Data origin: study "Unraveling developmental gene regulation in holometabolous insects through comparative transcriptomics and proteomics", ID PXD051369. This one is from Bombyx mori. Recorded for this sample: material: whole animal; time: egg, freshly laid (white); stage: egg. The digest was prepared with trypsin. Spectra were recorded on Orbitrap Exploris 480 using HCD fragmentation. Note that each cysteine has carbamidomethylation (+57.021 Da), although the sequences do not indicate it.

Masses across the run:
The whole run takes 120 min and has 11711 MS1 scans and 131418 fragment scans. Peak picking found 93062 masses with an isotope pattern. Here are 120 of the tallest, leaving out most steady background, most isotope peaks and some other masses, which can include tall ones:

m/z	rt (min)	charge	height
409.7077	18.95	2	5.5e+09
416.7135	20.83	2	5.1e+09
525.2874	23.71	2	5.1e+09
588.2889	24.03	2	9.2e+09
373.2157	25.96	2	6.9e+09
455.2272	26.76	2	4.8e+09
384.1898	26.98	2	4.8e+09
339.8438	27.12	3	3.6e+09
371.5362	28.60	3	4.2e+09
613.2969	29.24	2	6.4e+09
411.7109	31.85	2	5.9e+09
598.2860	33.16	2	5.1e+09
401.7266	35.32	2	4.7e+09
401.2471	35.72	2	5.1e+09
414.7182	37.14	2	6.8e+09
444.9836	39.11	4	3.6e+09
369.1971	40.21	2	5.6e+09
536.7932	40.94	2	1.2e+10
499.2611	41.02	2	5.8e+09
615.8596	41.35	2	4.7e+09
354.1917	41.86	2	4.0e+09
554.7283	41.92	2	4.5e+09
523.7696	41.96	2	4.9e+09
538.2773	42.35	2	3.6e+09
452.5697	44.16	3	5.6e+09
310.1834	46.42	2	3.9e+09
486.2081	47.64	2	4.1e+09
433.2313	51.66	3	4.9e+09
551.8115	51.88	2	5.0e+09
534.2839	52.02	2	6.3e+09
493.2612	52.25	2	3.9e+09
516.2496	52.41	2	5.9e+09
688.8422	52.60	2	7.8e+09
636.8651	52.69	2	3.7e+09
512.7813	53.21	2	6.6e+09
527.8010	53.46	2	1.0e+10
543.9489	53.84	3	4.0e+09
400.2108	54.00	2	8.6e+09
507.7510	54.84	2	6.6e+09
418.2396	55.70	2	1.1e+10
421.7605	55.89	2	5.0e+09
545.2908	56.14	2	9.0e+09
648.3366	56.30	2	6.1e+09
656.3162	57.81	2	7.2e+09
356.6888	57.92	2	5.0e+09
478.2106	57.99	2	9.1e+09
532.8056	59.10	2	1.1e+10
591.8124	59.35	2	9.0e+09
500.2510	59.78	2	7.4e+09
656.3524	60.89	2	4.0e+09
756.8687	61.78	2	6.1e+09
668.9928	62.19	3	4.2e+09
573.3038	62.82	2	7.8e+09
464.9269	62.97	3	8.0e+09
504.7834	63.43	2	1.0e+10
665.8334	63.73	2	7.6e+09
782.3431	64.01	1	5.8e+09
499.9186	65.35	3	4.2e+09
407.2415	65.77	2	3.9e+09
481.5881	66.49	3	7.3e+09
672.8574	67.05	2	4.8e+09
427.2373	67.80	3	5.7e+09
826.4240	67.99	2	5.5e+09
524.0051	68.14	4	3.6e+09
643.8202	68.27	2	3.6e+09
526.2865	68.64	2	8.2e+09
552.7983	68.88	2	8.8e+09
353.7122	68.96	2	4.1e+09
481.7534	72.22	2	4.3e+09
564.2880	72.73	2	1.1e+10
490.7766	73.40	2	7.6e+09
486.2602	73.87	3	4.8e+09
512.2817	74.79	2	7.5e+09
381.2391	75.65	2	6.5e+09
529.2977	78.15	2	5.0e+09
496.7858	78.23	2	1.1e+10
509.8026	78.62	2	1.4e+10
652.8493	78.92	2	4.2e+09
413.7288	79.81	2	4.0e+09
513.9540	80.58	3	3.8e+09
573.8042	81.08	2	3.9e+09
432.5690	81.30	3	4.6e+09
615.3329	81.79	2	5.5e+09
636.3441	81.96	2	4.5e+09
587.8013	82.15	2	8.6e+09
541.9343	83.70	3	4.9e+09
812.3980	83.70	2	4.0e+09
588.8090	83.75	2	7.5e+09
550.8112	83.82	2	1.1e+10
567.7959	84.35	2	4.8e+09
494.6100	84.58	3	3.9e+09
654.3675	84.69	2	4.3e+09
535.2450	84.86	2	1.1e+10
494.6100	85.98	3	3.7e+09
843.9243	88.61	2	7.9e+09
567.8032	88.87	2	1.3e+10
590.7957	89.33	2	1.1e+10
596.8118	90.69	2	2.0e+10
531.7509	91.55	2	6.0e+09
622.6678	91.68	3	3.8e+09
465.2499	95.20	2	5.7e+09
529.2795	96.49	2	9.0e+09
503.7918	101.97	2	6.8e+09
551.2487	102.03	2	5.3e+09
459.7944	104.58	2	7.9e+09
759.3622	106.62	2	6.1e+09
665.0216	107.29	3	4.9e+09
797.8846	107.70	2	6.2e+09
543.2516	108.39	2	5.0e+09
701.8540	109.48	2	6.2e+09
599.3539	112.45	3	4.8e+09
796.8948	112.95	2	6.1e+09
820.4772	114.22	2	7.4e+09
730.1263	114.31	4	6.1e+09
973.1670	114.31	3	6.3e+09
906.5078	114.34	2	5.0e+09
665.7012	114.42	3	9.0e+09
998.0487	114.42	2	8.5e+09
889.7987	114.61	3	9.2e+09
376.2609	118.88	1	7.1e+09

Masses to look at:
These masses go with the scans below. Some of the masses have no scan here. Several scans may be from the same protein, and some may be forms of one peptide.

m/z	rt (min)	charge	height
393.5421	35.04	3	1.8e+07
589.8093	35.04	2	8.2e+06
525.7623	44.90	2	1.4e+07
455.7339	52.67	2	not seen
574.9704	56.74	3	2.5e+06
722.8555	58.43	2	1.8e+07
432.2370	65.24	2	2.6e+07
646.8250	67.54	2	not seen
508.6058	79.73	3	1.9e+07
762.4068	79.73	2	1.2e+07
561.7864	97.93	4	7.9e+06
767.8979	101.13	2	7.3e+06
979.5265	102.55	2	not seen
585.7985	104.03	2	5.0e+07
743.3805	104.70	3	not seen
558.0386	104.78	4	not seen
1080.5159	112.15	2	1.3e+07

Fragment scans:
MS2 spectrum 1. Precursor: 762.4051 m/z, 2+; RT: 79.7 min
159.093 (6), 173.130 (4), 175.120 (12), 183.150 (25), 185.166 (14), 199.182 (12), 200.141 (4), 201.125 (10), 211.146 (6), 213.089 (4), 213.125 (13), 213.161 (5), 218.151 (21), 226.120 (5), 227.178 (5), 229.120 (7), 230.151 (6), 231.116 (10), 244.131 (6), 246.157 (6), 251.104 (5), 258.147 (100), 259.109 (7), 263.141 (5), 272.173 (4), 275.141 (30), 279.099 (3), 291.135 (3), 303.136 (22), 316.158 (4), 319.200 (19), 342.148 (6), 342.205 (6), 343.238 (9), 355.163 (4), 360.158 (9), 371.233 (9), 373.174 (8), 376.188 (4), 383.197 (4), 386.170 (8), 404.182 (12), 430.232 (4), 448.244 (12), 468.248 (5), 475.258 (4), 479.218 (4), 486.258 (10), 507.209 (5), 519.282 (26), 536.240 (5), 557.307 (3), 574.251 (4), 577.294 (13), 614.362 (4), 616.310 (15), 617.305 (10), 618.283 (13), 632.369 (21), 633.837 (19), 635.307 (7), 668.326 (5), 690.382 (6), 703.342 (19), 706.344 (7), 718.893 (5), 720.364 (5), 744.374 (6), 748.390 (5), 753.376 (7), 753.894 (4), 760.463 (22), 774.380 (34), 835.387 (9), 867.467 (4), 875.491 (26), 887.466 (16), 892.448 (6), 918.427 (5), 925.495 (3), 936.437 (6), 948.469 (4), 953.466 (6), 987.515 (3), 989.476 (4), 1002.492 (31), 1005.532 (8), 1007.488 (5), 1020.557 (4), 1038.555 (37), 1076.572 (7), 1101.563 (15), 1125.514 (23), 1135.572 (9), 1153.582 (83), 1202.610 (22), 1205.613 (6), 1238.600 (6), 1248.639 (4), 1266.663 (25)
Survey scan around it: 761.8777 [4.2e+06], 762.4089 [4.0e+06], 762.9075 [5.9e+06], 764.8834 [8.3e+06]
Potential peptides:
#1 SGLIDYDKLAETAK: 99%
From: Serine hydroxymethyltransferase (692975, Q2F5L3)
What each peak is: 218.151 (y2), 319.200 (y3), 448.244 (y4), 519.282 (y5), 632.369 (y6), 760.463 (y7), 875.491 (y8), 1038.555 (y9), 1153.582 (y10), 577.294 (y10^2+), 1266.663 (y11), 633.837 (y11^2+), 690.382 (y12^2+), 718.893 (y13^2+), 258.147 (b3), 371.233 (b4), 486.258 (b5), 892.448 (b8), 1005.532 (b9), 1076.572 (b10), 1205.613 (b11), 200.141 (y2-H2O), 201.125 (y2-NH3), 430.232 (y4-H2O), 1135.572 (y10-H2O), 468.248 (b5-H2O), 987.515 (b9-H2O), 230.151 (a3), 343.238 (a4), 753.894 (parent-NH3^2+), 199.182 (LI-CO internal), 227.178 (LI internal), 229.120 (ID internal), 244.131 (DK internal), 251.104 (DY-CO internal), 279.099 (DY internal), 342.205 (LID internal), 373.174 (AETA internal), 507.209 (IDYD internal)

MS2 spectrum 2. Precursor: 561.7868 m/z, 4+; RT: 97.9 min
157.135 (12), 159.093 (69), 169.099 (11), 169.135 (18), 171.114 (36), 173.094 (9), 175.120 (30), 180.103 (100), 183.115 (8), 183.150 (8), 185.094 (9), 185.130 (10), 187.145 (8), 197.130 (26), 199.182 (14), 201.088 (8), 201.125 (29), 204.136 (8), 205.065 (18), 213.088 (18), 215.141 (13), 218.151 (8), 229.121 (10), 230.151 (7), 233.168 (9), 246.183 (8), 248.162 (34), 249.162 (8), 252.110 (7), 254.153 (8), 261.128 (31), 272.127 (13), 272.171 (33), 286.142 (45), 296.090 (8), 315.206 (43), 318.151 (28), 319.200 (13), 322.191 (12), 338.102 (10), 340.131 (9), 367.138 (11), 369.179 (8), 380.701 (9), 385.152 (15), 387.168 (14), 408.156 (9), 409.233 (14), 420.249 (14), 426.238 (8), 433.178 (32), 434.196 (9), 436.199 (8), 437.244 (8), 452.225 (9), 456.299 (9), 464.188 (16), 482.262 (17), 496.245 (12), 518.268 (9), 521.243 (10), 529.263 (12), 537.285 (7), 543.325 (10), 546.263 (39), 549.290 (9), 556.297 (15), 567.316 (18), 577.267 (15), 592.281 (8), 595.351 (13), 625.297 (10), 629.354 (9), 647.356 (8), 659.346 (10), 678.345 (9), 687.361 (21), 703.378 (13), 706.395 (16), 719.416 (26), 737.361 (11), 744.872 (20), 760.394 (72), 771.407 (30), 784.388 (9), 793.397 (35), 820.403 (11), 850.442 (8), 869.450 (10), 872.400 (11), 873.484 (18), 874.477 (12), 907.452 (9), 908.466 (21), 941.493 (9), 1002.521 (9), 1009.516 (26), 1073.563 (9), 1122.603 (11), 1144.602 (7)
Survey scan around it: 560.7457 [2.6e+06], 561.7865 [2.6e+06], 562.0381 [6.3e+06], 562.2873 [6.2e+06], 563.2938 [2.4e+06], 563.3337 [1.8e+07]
Potential peptides:
#1 IM[+15.9949]GLDLPDGGHLTHGFFTATK: 99%
From: Serine hydroxymethyltransferase (692975, Q2F5L3)
What each peak is: 248.162 (y2), 319.200 (y3), 420.249 (y4), 567.316 (y5), 771.407 (y7), 908.466 (y8), 1009.516 (y9), 1122.603 (y10), 687.361 (y13^2+), 744.872 (y14^2+), 793.397 (y15^2+), 529.263 (y15^3+), 907.452 (y17^2+), 261.128 (b2), 318.151 (b3), 546.263 (b5), 659.346 (b6), 737.361 (b14^2+), 230.151 (y2-H2O), 678.345 (y13-H2O^2+), 784.388 (y15-H2O^2+), 197.130 (b2-CH4SO), 254.153 (b3-CH4SO), 482.262 (b5-CH4SO), 595.351 (b6-CH4SO), 518.268 (a5), 252.110 (GGH internal), 286.142 (GLD internal), 367.138 (DGGH internal), 433.178 (M[+15.9949]GLD internal), 464.188 (PDGGH internal)

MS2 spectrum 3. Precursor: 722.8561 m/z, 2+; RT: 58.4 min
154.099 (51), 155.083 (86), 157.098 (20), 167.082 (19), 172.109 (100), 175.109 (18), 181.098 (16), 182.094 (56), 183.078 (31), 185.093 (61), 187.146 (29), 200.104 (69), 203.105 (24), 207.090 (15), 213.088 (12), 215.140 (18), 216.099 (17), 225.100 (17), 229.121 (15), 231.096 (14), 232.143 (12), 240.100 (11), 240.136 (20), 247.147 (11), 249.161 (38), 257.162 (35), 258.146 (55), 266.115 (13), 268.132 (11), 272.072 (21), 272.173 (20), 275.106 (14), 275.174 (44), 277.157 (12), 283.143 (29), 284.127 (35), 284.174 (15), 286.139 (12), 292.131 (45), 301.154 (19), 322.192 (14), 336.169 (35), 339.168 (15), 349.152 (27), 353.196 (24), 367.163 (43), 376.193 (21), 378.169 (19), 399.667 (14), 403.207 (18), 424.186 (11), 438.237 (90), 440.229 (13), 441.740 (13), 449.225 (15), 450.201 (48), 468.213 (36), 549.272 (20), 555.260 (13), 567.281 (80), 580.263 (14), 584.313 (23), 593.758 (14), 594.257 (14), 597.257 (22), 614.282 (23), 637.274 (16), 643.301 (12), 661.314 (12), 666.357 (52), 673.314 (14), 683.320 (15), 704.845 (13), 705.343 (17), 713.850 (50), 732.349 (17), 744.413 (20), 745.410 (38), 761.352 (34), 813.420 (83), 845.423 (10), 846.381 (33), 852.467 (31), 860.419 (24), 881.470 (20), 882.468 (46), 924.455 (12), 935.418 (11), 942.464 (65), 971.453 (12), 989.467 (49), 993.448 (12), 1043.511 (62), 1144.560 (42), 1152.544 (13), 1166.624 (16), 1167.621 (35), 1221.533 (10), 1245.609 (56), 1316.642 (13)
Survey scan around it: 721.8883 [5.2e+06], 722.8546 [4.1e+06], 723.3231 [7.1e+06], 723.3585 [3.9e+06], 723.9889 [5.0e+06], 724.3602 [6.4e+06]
Potential peptides:
#1 QATTTEFVEYQK: 99%
From: Serine hydroxymethyltransferase (692975, Q2F5L3)
What each peak is: 275.174 (y2), 438.237 (y3), 567.281 (y4), 666.357 (y5), 813.420 (y6), 942.464 (y7), 1043.511 (y8), 1144.560 (y9), 1245.609 (y10), 1316.642 (y11), 200.104 (b2), 301.154 (b3), 257.162 (y2-H2O), 258.146 (y2-NH3), 549.272 (y4-H2O), 924.455 (y7-H2O), 182.094 (b2-H2O), 183.078 (b2-NH3), 283.143 (b3-H2O), 284.127 (b3-NH3), 614.282 (b6-H2O), 761.352 (b7-H2O), 860.419 (b8-H2O), 989.467 (b9-H2O), 172.109 (a2), 713.850 (parent-H2O^2+), 175.109 (TT-CO internal), 185.093 (TT-H2O internal), 203.105 (TT internal), 229.121 (VE internal), 247.147 (FV internal), 292.131 (YQ internal), 378.169 (TEF internal)

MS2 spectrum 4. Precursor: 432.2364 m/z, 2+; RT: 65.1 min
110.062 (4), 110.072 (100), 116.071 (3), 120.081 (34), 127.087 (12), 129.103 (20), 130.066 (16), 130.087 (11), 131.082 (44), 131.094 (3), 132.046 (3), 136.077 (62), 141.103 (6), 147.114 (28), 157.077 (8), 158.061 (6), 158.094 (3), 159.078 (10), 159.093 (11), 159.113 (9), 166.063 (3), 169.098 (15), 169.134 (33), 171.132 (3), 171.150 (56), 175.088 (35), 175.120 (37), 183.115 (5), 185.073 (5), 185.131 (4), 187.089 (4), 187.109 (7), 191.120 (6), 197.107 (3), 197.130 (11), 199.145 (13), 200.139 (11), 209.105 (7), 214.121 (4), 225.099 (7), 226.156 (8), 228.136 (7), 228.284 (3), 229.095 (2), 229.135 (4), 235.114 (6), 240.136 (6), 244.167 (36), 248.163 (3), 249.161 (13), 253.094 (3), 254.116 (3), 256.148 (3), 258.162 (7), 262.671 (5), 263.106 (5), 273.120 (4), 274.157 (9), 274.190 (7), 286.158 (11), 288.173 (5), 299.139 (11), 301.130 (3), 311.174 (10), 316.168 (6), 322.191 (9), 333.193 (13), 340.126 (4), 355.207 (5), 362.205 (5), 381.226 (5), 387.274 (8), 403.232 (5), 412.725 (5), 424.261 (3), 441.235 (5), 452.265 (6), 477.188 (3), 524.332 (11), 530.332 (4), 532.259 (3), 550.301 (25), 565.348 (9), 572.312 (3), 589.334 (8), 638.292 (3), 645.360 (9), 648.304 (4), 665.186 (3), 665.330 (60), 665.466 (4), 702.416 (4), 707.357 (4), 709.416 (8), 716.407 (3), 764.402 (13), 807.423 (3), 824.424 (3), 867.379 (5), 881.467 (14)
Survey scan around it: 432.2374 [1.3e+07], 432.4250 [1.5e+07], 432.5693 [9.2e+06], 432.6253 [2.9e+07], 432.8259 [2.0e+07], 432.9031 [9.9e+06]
Potential peptides:
#1 VVDFIDR: 98%
From: Serine hydroxymethyltransferase (692975, Q2F5L3)
What each peak is: 175.120 (y1), 403.232 (y3), 550.301 (y4), 665.330 (y5), 764.402 (y6), 199.145 (b2), 158.094 (y1-NH3), 273.120 (y2-NH3), 648.304 (y5-NH3), 171.150 (a2), 120.081 (immonium F)

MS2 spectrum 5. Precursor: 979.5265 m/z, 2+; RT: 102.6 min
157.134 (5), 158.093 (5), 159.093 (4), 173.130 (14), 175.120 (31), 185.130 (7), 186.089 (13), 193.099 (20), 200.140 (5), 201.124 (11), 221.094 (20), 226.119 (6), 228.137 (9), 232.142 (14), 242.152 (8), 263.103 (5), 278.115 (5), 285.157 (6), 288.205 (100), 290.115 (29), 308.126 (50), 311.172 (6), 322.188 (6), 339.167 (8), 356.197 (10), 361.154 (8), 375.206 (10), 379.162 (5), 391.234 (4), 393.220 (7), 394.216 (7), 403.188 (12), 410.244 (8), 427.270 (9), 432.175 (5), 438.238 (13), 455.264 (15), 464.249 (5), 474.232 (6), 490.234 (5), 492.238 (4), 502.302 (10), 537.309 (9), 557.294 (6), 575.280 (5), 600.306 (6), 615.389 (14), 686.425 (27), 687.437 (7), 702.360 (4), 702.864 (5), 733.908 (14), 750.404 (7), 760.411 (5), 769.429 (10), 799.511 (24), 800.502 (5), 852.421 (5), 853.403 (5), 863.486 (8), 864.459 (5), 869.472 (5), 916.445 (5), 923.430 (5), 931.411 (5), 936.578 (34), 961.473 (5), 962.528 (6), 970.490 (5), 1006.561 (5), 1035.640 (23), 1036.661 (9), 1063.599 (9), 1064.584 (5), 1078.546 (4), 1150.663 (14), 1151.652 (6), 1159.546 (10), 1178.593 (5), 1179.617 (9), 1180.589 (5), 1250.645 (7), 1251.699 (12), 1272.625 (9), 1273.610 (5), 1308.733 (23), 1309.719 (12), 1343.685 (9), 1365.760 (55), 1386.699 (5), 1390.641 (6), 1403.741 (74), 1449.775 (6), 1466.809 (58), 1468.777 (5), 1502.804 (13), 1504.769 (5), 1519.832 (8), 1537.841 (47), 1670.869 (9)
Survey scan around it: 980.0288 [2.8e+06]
Potential peptides:
#1 GYSIATGGTDVHLALVDLR: 99%
From: Serine hydroxymethyltransferase (692975, Q2F5L3)
What each peak is: 175.120 (y1), 288.205 (y2), 502.302 (y4), 615.389 (y5), 686.425 (y6), 799.511 (y7), 936.578 (y8), 1035.640 (y9), 1150.663 (y10), 1308.733 (y12), 1365.760 (y13), 1466.809 (y14), 733.908 (y14^2+), 1537.841 (y15), 769.429 (y15^2+), 221.094 (b2), 308.126 (b3), 1159.546 (b12), 1272.625 (b13), 1343.685 (b14), 1670.869 (b17), 158.093 (y1-NH3), 1449.775 (y14-NH3), 1519.832 (y15-H2O), 290.115 (b3-H2O), 474.232 (b5-H2O), 575.280 (b6-H2O), 193.099 (a2), 157.134 (IA-CO internal), 173.130 (SI-CO internal), 185.130 (IA internal), 201.124 (SI internal), 322.188 (HLA internal)

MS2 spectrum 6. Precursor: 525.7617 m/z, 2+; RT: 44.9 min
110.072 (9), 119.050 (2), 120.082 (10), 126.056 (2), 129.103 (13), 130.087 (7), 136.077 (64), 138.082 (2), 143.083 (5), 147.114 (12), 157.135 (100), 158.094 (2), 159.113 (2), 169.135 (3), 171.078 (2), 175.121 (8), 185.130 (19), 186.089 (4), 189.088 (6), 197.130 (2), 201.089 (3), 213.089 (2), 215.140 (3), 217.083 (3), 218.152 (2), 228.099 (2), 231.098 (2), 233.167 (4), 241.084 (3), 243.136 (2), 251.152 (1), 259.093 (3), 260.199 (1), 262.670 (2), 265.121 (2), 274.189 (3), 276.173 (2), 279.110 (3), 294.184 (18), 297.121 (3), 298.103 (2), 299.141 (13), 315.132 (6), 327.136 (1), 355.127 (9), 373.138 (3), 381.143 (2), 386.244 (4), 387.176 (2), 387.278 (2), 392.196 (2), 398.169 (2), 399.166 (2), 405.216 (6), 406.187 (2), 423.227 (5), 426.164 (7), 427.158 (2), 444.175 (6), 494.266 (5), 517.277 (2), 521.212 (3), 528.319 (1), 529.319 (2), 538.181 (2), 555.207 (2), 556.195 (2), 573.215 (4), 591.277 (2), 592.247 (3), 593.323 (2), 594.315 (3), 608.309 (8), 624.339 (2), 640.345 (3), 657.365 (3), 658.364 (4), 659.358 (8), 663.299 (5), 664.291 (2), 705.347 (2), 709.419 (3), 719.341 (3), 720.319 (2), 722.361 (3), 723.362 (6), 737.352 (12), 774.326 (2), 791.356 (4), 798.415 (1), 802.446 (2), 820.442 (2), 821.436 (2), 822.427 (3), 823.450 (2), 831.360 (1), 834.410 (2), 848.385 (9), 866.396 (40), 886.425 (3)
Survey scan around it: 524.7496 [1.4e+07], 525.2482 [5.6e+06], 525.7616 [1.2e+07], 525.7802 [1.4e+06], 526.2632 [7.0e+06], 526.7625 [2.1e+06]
Potential peptides:
#1 AIEENAEFK: 99%
From: Serine hydroxymethyltransferase (692975, Q2F5L3)
What each peak is: 147.114 (y1), 294.184 (y2), 423.227 (y3), 494.266 (y4), 608.309 (y5), 737.352 (y6), 866.396 (y7), 185.130 (b2), 129.103 (y1-H2O), 130.087 (y1-NH3), 276.173 (y2-H2O), 405.216 (y3-H2O), 591.277 (y5-NH3), 719.341 (y6-H2O), 720.319 (y6-NH3), 848.385 (y7-H2O), 157.135 (a2), 158.094 (NA-CO internal), 186.089 (NA internal), 201.089 (AE internal), 215.140 (IE-CO internal), 231.098 (EE-CO internal), 241.084 (EE-H2O internal), 243.136 (IE internal), 259.093 (EE internal), 297.121 (ENA-H2O internal), 315.132 (ENA internal), 355.127 (EEN-H2O internal), 373.138 (EEN internal), 444.175 (EENA internal), 120.082 (immonium F)

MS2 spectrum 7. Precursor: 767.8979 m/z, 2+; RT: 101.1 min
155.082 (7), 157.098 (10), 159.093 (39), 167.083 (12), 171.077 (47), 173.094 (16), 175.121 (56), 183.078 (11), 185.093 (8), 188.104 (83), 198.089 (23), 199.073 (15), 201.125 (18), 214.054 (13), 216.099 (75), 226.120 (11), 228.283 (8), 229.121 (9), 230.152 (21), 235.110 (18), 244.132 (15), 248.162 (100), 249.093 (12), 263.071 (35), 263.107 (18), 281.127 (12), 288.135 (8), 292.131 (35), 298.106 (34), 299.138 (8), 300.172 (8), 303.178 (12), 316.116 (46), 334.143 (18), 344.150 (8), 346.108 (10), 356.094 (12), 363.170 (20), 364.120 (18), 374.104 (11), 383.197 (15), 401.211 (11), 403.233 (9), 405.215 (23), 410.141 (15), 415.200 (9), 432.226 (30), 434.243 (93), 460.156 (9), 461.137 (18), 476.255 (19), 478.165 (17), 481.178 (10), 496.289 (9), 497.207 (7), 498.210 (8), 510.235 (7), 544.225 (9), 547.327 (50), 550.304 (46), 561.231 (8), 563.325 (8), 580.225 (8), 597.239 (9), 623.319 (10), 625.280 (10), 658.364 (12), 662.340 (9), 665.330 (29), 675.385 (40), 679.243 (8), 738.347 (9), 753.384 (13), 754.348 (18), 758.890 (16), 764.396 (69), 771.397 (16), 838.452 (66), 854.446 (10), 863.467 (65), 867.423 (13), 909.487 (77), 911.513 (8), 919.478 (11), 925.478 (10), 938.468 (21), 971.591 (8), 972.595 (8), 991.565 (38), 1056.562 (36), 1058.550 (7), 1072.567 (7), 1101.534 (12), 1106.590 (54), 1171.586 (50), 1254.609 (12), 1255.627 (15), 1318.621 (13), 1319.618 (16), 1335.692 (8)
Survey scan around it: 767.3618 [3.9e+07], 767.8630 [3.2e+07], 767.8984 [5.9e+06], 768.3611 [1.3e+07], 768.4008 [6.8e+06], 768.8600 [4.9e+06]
Against scan 4, the neutral mass is about 671.32 Da heavier. Shared peaks include scan 4's y1, y3, y4, y5 and y6.
Potential peptides:
#1 EADIDKVVDFIDR: 99%
From: Serine hydroxymethyltransferase (692975, Q2F5L3)
What each peak is: 175.121 (y1), 403.233 (y3), 550.304 (y4), 665.330 (y5), 764.396 (y6), 863.467 (y7), 991.565 (y8), 496.289 (y8^2+), 1106.590 (y9), 316.116 (b3), 544.225 (b5), 771.397 (b7), 623.319 (b11^2+), 183.078 (b2-H2O), 298.106 (b3-H2O), 753.384 (b7-H2O), 173.094 (a2), 758.890 (parent-H2O^2+), 344.150 (DID internal)
Another precursor seems to contribute: NTM[+15.9949]DFAYQLWTK (2+, m/z 767.36): 216.099 (b2), 248.162 (y2), 434.243 (y3), 478.165 (b4), 547.327 (y4), 675.385 (y5), 838.452 (y6), 909.487 (y7), 1056.562 (y8), 1171.586 (y9), 1318.621 (y10)

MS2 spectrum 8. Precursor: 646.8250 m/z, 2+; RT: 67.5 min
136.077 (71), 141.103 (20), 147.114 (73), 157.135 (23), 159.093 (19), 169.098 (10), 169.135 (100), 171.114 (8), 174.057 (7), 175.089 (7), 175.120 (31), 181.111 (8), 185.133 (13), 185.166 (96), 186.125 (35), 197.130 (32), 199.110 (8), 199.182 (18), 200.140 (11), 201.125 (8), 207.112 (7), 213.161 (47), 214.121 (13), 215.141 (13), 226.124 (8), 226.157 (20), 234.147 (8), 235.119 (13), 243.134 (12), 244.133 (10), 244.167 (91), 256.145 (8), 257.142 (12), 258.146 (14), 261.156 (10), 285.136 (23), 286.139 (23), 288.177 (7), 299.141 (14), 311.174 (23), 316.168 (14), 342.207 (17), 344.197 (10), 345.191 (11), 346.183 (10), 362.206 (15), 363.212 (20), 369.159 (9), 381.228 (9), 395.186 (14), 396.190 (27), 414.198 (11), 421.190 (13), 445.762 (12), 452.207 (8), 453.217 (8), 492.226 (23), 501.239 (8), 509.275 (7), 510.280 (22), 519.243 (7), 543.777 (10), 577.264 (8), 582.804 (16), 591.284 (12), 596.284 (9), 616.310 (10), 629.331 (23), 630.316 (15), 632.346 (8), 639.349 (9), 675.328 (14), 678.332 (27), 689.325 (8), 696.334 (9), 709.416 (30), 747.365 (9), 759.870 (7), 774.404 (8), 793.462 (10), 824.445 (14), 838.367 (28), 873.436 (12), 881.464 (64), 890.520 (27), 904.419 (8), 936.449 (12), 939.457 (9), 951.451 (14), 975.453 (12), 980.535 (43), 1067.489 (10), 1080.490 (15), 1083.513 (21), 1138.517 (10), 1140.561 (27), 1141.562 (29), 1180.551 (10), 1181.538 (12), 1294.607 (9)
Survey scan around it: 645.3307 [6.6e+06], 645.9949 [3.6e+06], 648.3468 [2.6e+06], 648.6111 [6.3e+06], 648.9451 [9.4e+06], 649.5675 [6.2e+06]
Potential peptides:
#1 VLELCSVACNK: 99%
From: Serine hydroxymethyltransferase (692975, Q2F5L3)
What each peak is: 147.114 (y1), 261.156 (y2), 421.190 (y3), 492.226 (y4), 678.332 (y6), 838.367 (y7), 951.451 (y8), 1080.490 (y9), 213.161 (b2), 342.207 (b3), 244.133 (y2-NH3), 185.166 (a2), 258.146 (SVA internal)

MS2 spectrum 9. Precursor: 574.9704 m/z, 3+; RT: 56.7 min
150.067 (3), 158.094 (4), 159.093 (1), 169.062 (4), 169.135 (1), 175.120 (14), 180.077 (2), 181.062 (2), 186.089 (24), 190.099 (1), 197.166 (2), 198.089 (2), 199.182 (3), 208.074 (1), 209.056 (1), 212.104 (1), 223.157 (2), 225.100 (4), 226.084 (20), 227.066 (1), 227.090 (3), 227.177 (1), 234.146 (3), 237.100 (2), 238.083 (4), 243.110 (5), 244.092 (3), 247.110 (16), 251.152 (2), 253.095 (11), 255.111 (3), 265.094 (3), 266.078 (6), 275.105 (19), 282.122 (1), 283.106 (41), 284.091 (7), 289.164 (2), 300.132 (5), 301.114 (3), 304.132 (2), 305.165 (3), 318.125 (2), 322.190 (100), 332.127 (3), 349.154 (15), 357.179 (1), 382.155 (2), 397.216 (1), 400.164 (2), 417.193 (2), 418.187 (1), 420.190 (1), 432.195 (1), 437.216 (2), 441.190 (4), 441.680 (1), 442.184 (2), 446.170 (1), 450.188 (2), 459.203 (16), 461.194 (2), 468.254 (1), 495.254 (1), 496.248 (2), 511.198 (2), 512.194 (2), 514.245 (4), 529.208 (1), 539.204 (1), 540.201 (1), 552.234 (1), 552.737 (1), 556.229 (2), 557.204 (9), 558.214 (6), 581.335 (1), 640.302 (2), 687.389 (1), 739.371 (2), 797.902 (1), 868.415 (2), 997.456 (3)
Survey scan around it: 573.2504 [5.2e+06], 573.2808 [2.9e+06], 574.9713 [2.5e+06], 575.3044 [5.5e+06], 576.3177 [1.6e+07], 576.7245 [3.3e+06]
Potential peptides:
#1 KIENLKEEVENYSK: 90%
From: Serine hydroxymethyltransferase (692975, Q2F5L3)
What each peak is: 234.146 (y2), 397.216 (y3), 640.302 (y5), 739.371 (y6), 868.415 (y7), 997.456 (y8), 797.902 (y13^2+), 468.254 (b4-NH3), 581.335 (b5-NH3)

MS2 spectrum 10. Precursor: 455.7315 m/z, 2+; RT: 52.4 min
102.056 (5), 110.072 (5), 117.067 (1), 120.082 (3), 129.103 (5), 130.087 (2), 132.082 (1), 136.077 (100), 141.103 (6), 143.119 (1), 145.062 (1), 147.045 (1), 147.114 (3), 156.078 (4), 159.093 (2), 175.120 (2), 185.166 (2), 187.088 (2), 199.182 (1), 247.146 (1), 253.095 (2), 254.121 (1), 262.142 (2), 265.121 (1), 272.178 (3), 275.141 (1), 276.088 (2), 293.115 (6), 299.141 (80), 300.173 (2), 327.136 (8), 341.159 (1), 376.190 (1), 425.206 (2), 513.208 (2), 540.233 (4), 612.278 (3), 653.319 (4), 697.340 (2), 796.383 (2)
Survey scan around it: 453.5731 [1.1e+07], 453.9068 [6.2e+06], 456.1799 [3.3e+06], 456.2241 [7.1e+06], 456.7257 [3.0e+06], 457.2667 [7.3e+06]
Relative to scan 1, this peptide measures about 613.35 Da lighter. Shifted by that mass: that scan's y7 to 147.114 (y1 here), y8 to 262.142 (y2 here), y9 to 425.206 (y3 here), y10 to 540.233 (y4 here), y11 to 653.319 (y5 here).
Potential peptides:
#1 SGLIDYDK: 99%
From: Serine hydroxymethyltransferase (692975, Q2F5L3)
What each peak is: 147.114 (y1), 262.142 (y2), 425.206 (y3), 540.233 (y4), 653.319 (y5), 145.062 (b2), 129.103 (y1-H2O), 130.087 (y1-NH3), 117.067 (a2), 136.077 (immonium Y)

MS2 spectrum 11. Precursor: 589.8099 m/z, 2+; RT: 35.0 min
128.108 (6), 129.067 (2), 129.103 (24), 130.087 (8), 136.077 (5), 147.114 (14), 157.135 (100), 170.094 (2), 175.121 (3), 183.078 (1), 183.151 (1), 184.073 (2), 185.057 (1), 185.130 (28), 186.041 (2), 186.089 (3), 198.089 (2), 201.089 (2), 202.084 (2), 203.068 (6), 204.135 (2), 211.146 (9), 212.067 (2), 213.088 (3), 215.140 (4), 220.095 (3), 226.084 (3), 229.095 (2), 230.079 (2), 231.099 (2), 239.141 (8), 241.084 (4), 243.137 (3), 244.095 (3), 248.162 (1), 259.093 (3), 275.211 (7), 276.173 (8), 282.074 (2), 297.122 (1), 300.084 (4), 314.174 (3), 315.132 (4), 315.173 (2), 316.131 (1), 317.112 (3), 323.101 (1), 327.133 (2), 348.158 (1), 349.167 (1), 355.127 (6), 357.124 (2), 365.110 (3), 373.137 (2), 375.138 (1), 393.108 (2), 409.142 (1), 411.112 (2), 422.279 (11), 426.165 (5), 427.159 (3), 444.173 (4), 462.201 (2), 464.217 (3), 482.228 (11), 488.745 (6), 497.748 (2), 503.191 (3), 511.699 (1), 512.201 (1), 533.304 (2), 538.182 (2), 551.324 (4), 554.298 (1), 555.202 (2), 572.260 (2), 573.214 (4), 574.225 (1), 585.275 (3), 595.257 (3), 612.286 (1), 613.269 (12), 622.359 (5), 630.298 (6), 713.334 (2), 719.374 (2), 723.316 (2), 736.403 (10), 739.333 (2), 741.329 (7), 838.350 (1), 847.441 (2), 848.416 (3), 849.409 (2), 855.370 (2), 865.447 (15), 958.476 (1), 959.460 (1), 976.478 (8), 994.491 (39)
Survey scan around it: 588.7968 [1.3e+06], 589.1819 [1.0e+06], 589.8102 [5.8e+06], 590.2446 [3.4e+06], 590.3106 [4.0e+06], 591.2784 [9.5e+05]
Relative to scan 6, the neutral mass is about 128.10 Da heavier. The peaks in common include scan 6's b2 and y1. Moved by the same mass: that scan's y2 to 422.279 (y3 here), y3 to 551.324 (y4 here), y4 to 622.359 (y5 here), y5 to 736.403 (y6 here), y6 to 865.447 (y7 here).
Potential peptides:
#1 AIEENAEFKK: 99%
From: Serine hydroxymethyltransferase (692975, Q2F5L3)
What each peak is: 147.114 (y1), 275.211 (y2), 422.279 (y3), 551.324 (y4), 622.359 (y5), 736.403 (y6), 865.447 (y7), 994.491 (y8), 497.748 (y8^2+), 554.298 (y9^2+), 185.130 (b2), 314.174 (b3), 129.103 (y1-H2O), 130.087 (y1-NH3), 719.374 (y6-NH3), 847.441 (y7-H2O), 848.416 (y7-NH3), 976.478 (y8-H2O), 488.745 (y8-H2O^2+), 739.333 (b7-H2O), 157.135 (a2), 183.078 (AE-H2O internal), 186.089 (NA internal), 201.089 (AE internal), 215.140 (IE-CO internal), 226.084 (EN-H2O internal), 231.099 (EE-CO internal), 241.084 (EE-H2O internal), 243.137 (IE internal), 244.095 (EN internal), 259.093 (EE internal), 276.173 (FK internal), 297.122 (ENA-H2O internal), 315.132 (ENA internal), 348.158 (AEF internal), 355.127 (EEN-H2O internal), 373.137 (EEN internal), 444.173 (EENA internal), 462.201 (NAEF internal)

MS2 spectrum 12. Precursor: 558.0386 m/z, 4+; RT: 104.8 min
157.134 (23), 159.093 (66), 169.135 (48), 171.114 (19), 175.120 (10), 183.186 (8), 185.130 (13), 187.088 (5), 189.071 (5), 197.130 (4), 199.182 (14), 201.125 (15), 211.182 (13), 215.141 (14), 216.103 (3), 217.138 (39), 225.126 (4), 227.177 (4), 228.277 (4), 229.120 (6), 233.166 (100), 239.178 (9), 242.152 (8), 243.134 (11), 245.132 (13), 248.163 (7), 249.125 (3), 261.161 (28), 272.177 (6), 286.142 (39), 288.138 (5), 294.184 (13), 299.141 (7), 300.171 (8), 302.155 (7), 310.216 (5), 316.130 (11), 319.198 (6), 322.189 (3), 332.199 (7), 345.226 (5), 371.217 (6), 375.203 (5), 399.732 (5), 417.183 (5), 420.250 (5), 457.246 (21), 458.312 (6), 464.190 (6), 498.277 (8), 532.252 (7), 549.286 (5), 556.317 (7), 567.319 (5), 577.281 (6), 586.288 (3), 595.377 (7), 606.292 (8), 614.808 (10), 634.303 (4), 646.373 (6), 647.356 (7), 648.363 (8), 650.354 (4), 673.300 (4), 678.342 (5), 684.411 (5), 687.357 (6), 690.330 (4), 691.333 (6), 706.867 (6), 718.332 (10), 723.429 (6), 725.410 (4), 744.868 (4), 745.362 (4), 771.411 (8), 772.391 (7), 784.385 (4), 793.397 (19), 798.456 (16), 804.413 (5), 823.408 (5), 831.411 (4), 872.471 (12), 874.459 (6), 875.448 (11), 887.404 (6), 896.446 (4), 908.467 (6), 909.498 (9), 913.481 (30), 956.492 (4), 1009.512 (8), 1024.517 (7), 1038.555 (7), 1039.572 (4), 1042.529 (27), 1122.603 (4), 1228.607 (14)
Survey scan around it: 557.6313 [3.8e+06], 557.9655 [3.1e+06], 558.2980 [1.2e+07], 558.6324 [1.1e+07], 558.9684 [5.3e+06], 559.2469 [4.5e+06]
Potential peptides:
#1 IMGLDLPDGGHLTHGFFTATK via the M+1 peak: 90%
From: Serine hydroxymethyltransferase (692975, Q2F5L3)
What each peak is: 248.163 (y2), 319.198 (y3), 420.250 (y4), 567.319 (y5), 771.411 (y7), 908.467 (y8), 1009.512 (y9), 1122.603 (y10), 687.357 (y13^2+), 744.868 (y14^2+), 793.397 (y15^2+), 245.132 (b2), 302.155 (b3), 831.411 (b16^2+), 678.342 (y13-H2O^2+), 784.385 (y15-H2O^2+), 217.138 (a2), 745.362 (y14^2+ 13C)

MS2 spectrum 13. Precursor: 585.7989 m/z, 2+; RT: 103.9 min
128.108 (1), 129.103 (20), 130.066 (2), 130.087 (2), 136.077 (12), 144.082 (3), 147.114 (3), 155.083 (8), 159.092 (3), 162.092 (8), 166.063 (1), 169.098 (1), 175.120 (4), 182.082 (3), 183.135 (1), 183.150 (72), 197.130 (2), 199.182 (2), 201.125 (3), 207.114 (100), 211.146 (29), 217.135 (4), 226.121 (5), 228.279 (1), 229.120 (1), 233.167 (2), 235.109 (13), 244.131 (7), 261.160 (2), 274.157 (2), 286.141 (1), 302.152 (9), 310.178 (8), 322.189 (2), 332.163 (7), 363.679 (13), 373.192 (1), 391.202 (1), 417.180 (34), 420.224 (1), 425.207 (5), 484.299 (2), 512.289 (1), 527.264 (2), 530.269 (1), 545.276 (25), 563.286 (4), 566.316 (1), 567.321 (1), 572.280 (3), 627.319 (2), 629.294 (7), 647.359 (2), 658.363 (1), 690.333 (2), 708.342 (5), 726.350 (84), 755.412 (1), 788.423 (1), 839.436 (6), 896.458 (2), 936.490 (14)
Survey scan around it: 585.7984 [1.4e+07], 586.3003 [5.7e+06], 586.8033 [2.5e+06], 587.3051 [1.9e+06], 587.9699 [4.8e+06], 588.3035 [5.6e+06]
Potential peptides:
#1 SFPLPGFDKY: 99%
From: Serine hydroxymethyltransferase (692975, Q2F5L3)
What each peak is: 182.082 (y1), 310.178 (y2), 425.207 (y3), 572.280 (y4), 629.294 (y5), 726.350 (y6), 363.679 (y6^2+), 839.436 (y7), 420.224 (y7^2+), 936.490 (y8), 235.109 (b2), 332.163 (b3), 708.342 (y6-H2O), 207.114 (a2), 155.083 (PG internal), 183.150 (PL-CO internal), 211.146 (PL internal), 244.131 (DK internal), 302.152 (PGF internal), 391.202 (FDK internal), 417.180 (PGFD internal), 512.289 (PLPGF internal), 545.276 (PGFDK internal), 627.319 (PLPGFD internal), 136.077 (immonium Y)

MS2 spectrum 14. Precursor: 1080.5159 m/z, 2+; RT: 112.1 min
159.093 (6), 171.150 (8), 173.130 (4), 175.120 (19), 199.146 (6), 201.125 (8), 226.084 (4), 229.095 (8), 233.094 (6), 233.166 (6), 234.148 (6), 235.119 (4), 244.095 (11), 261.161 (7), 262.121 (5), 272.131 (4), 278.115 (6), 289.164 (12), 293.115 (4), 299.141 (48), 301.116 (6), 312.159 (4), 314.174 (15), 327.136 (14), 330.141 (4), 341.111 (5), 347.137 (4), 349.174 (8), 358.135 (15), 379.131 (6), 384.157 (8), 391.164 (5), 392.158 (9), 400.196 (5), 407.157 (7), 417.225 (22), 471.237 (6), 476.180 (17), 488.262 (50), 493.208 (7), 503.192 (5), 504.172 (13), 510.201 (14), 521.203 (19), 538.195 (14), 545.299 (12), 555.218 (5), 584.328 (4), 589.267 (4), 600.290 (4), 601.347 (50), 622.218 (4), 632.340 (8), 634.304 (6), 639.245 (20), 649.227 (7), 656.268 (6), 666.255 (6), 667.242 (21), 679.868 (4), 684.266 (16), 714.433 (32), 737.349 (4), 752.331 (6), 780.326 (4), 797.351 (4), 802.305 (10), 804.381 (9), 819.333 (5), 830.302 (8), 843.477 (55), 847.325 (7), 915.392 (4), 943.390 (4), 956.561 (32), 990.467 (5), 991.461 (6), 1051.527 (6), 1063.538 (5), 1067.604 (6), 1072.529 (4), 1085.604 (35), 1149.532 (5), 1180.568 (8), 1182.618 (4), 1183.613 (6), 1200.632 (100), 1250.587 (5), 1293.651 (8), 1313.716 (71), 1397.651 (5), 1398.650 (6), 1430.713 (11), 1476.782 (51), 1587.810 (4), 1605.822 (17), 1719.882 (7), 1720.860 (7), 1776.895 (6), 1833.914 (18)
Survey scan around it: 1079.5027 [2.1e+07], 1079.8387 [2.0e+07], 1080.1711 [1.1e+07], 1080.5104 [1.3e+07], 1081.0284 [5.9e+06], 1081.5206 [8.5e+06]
Potential peptides:
#1 YYGGNEYIDEIEILAQNR: 90%
From: Serine hydroxymethyltransferase (692975, Q2F5L3)
What each peak is: 175.120 (y1), 289.164 (y2), 417.225 (y3), 488.262 (y4), 601.347 (y5), 714.433 (y6), 843.477 (y7), 956.561 (y8), 1085.604 (y9), 1200.632 (y10), 1313.716 (y11), 1476.782 (y12), 1605.822 (y13), 1719.882 (y14), 1776.895 (y15), 1833.914 (y16), 327.136 (b2), 384.157 (b3), 555.218 (b5), 684.266 (b6), 847.325 (b7), 400.196 (y3-NH3), 471.237 (y4-NH3), 1067.604 (y9-H2O), 1182.618 (y10-H2O), 1183.613 (y10-NH3), 1587.810 (y13-H2O), 538.195 (b5-NH3), 666.255 (b6-H2O), 667.242 (b6-NH3), 830.302 (b7-NH3), 943.390 (b8-NH3), 299.141 (a2), 656.268 (a6), 819.333 (a7), 226.084 (NE-H2O internal), 229.095 (GGN internal), 244.095 (NE internal), 278.115 (YGG internal), 293.115 (EY internal), 301.116 (GNE internal), 392.158 (YGGN internal), 407.157 (NEY internal)
Another precursor seems to contribute: VVDLSASFEGSQDQNYVFTGTWGDSPVDSK (3+, m/z 1079.17): 199.146 (b2), 234.148 (y2), 314.174 (b3), 349.174 (y3), 545.299 (y5), 804.381 (y8), 990.467 (y9)

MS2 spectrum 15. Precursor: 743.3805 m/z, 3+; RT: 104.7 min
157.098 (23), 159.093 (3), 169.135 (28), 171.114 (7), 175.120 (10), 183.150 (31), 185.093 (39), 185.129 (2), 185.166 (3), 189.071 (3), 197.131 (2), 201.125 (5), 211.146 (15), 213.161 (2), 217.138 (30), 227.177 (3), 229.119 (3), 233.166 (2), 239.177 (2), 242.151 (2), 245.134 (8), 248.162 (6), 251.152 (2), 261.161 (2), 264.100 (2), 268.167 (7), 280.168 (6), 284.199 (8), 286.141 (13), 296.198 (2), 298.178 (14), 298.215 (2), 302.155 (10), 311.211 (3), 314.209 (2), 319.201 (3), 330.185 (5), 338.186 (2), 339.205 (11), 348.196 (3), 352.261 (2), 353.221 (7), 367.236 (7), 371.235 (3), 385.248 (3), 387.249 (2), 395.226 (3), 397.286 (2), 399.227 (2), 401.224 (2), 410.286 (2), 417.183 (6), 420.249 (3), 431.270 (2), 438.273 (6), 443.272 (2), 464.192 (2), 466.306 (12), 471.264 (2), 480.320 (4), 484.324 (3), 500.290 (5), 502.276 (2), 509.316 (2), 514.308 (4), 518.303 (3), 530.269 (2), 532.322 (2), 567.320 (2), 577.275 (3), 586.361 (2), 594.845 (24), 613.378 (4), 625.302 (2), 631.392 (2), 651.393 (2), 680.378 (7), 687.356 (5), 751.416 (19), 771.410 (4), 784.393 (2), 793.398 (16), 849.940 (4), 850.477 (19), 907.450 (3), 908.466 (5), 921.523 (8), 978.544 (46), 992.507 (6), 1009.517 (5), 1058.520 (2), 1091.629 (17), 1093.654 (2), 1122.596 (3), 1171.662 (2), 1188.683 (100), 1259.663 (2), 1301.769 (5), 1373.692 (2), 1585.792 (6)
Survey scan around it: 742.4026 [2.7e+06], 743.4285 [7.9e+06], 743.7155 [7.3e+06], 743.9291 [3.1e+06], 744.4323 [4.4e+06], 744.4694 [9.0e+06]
Compared with scan 2, this peptide measures about 16.00 Da lighter. The peaks in common include scan 2's y5, y7, y8, y9, y10, y13^2+, y15^2+ and y17^2+. Shifted by that mass: scan 2's b2 to 245.134, b3 to 302.155, b5 to 530.269.
Potential peptides:
#1 IMGLDLPDGGHLTHGFFTATK: 99%
From: Serine hydroxymethyltransferase (692975, Q2F5L3)
What each peak is: 248.162 (y2), 319.201 (y3), 420.249 (y4), 567.320 (y5), 771.410 (y7), 908.466 (y8), 1009.517 (y9), 1122.596 (y10), 1259.663 (y11), 687.356 (y13^2+), 1585.792 (y15), 793.398 (y15^2+), 849.940 (y16^2+), 907.450 (y17^2+), 992.507 (y19^2+), 245.134 (b2), 302.155 (b3), 530.269 (b5), 784.393 (y15-H2O^2+), 217.138 (a2), 502.276 (a5)

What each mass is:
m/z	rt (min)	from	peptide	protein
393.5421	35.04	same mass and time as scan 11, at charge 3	AIEENAEFKK	Serine hydroxymethyltransferase (Q2F5L3)
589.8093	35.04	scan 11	AIEENAEFKK	Serine hydroxymethyltransferase (Q2F5L3)
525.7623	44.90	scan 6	AIEENAEFK	Serine hydroxymethyltransferase (Q2F5L3)
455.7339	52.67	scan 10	SGLIDYDK	Serine hydroxymethyltransferase (Q2F5L3)
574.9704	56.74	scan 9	KIENLKEEVENYSK	Serine hydroxymethyltransferase (Q2F5L3)
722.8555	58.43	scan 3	QATTTEFVEYQK	Serine hydroxymethyltransferase (Q2F5L3)
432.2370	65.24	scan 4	VVDFIDR	Serine hydroxymethyltransferase (Q2F5L3)
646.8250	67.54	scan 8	VLELCSVACNK	Serine hydroxymethyltransferase (Q2F5L3)
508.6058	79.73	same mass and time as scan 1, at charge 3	SGLIDYDKLAETAK	Serine hydroxymethyltransferase (Q2F5L3)
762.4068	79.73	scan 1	SGLIDYDKLAETAK	Serine hydroxymethyltransferase (Q2F5L3)
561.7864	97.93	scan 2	IM[+15.9949]GLDLPDGGHLTHGFFTATK	Serine hydroxymethyltransferase (Q2F5L3)
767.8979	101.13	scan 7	EADIDKVVDFIDR	Serine hydroxymethyltransferase (Q2F5L3)
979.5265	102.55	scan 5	GYSIATGGTDVHLALVDLR	Serine hydroxymethyltransferase (Q2F5L3)
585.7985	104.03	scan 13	SFPLPGFDKY	Serine hydroxymethyltransferase (Q2F5L3)
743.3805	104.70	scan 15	IMGLDLPDGGHLTHGFFTATK	Serine hydroxymethyltransferase (Q2F5L3)
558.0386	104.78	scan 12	IMGLDLPDGGHLTHGFFTATK via the M+1 peak	Serine hydroxymethyltransferase (Q2F5L3)
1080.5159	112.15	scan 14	YYGGNEYIDEIEILAQNR	Serine hydroxymethyltransferase (Q2F5L3)

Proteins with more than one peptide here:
- Scans 1, 2, 3, 4, 5, 6, 7, 8, 9, 10, 11, 12, 13, 14 and 15: 13 peptides of Serine hydroxymethyltransferase (692975, Q2F5L3). These scans cover residues 66-83, 122-142, 162-175, 301-312, 329-347, 359-369, 398-410 and 432-465 of its 465 residues.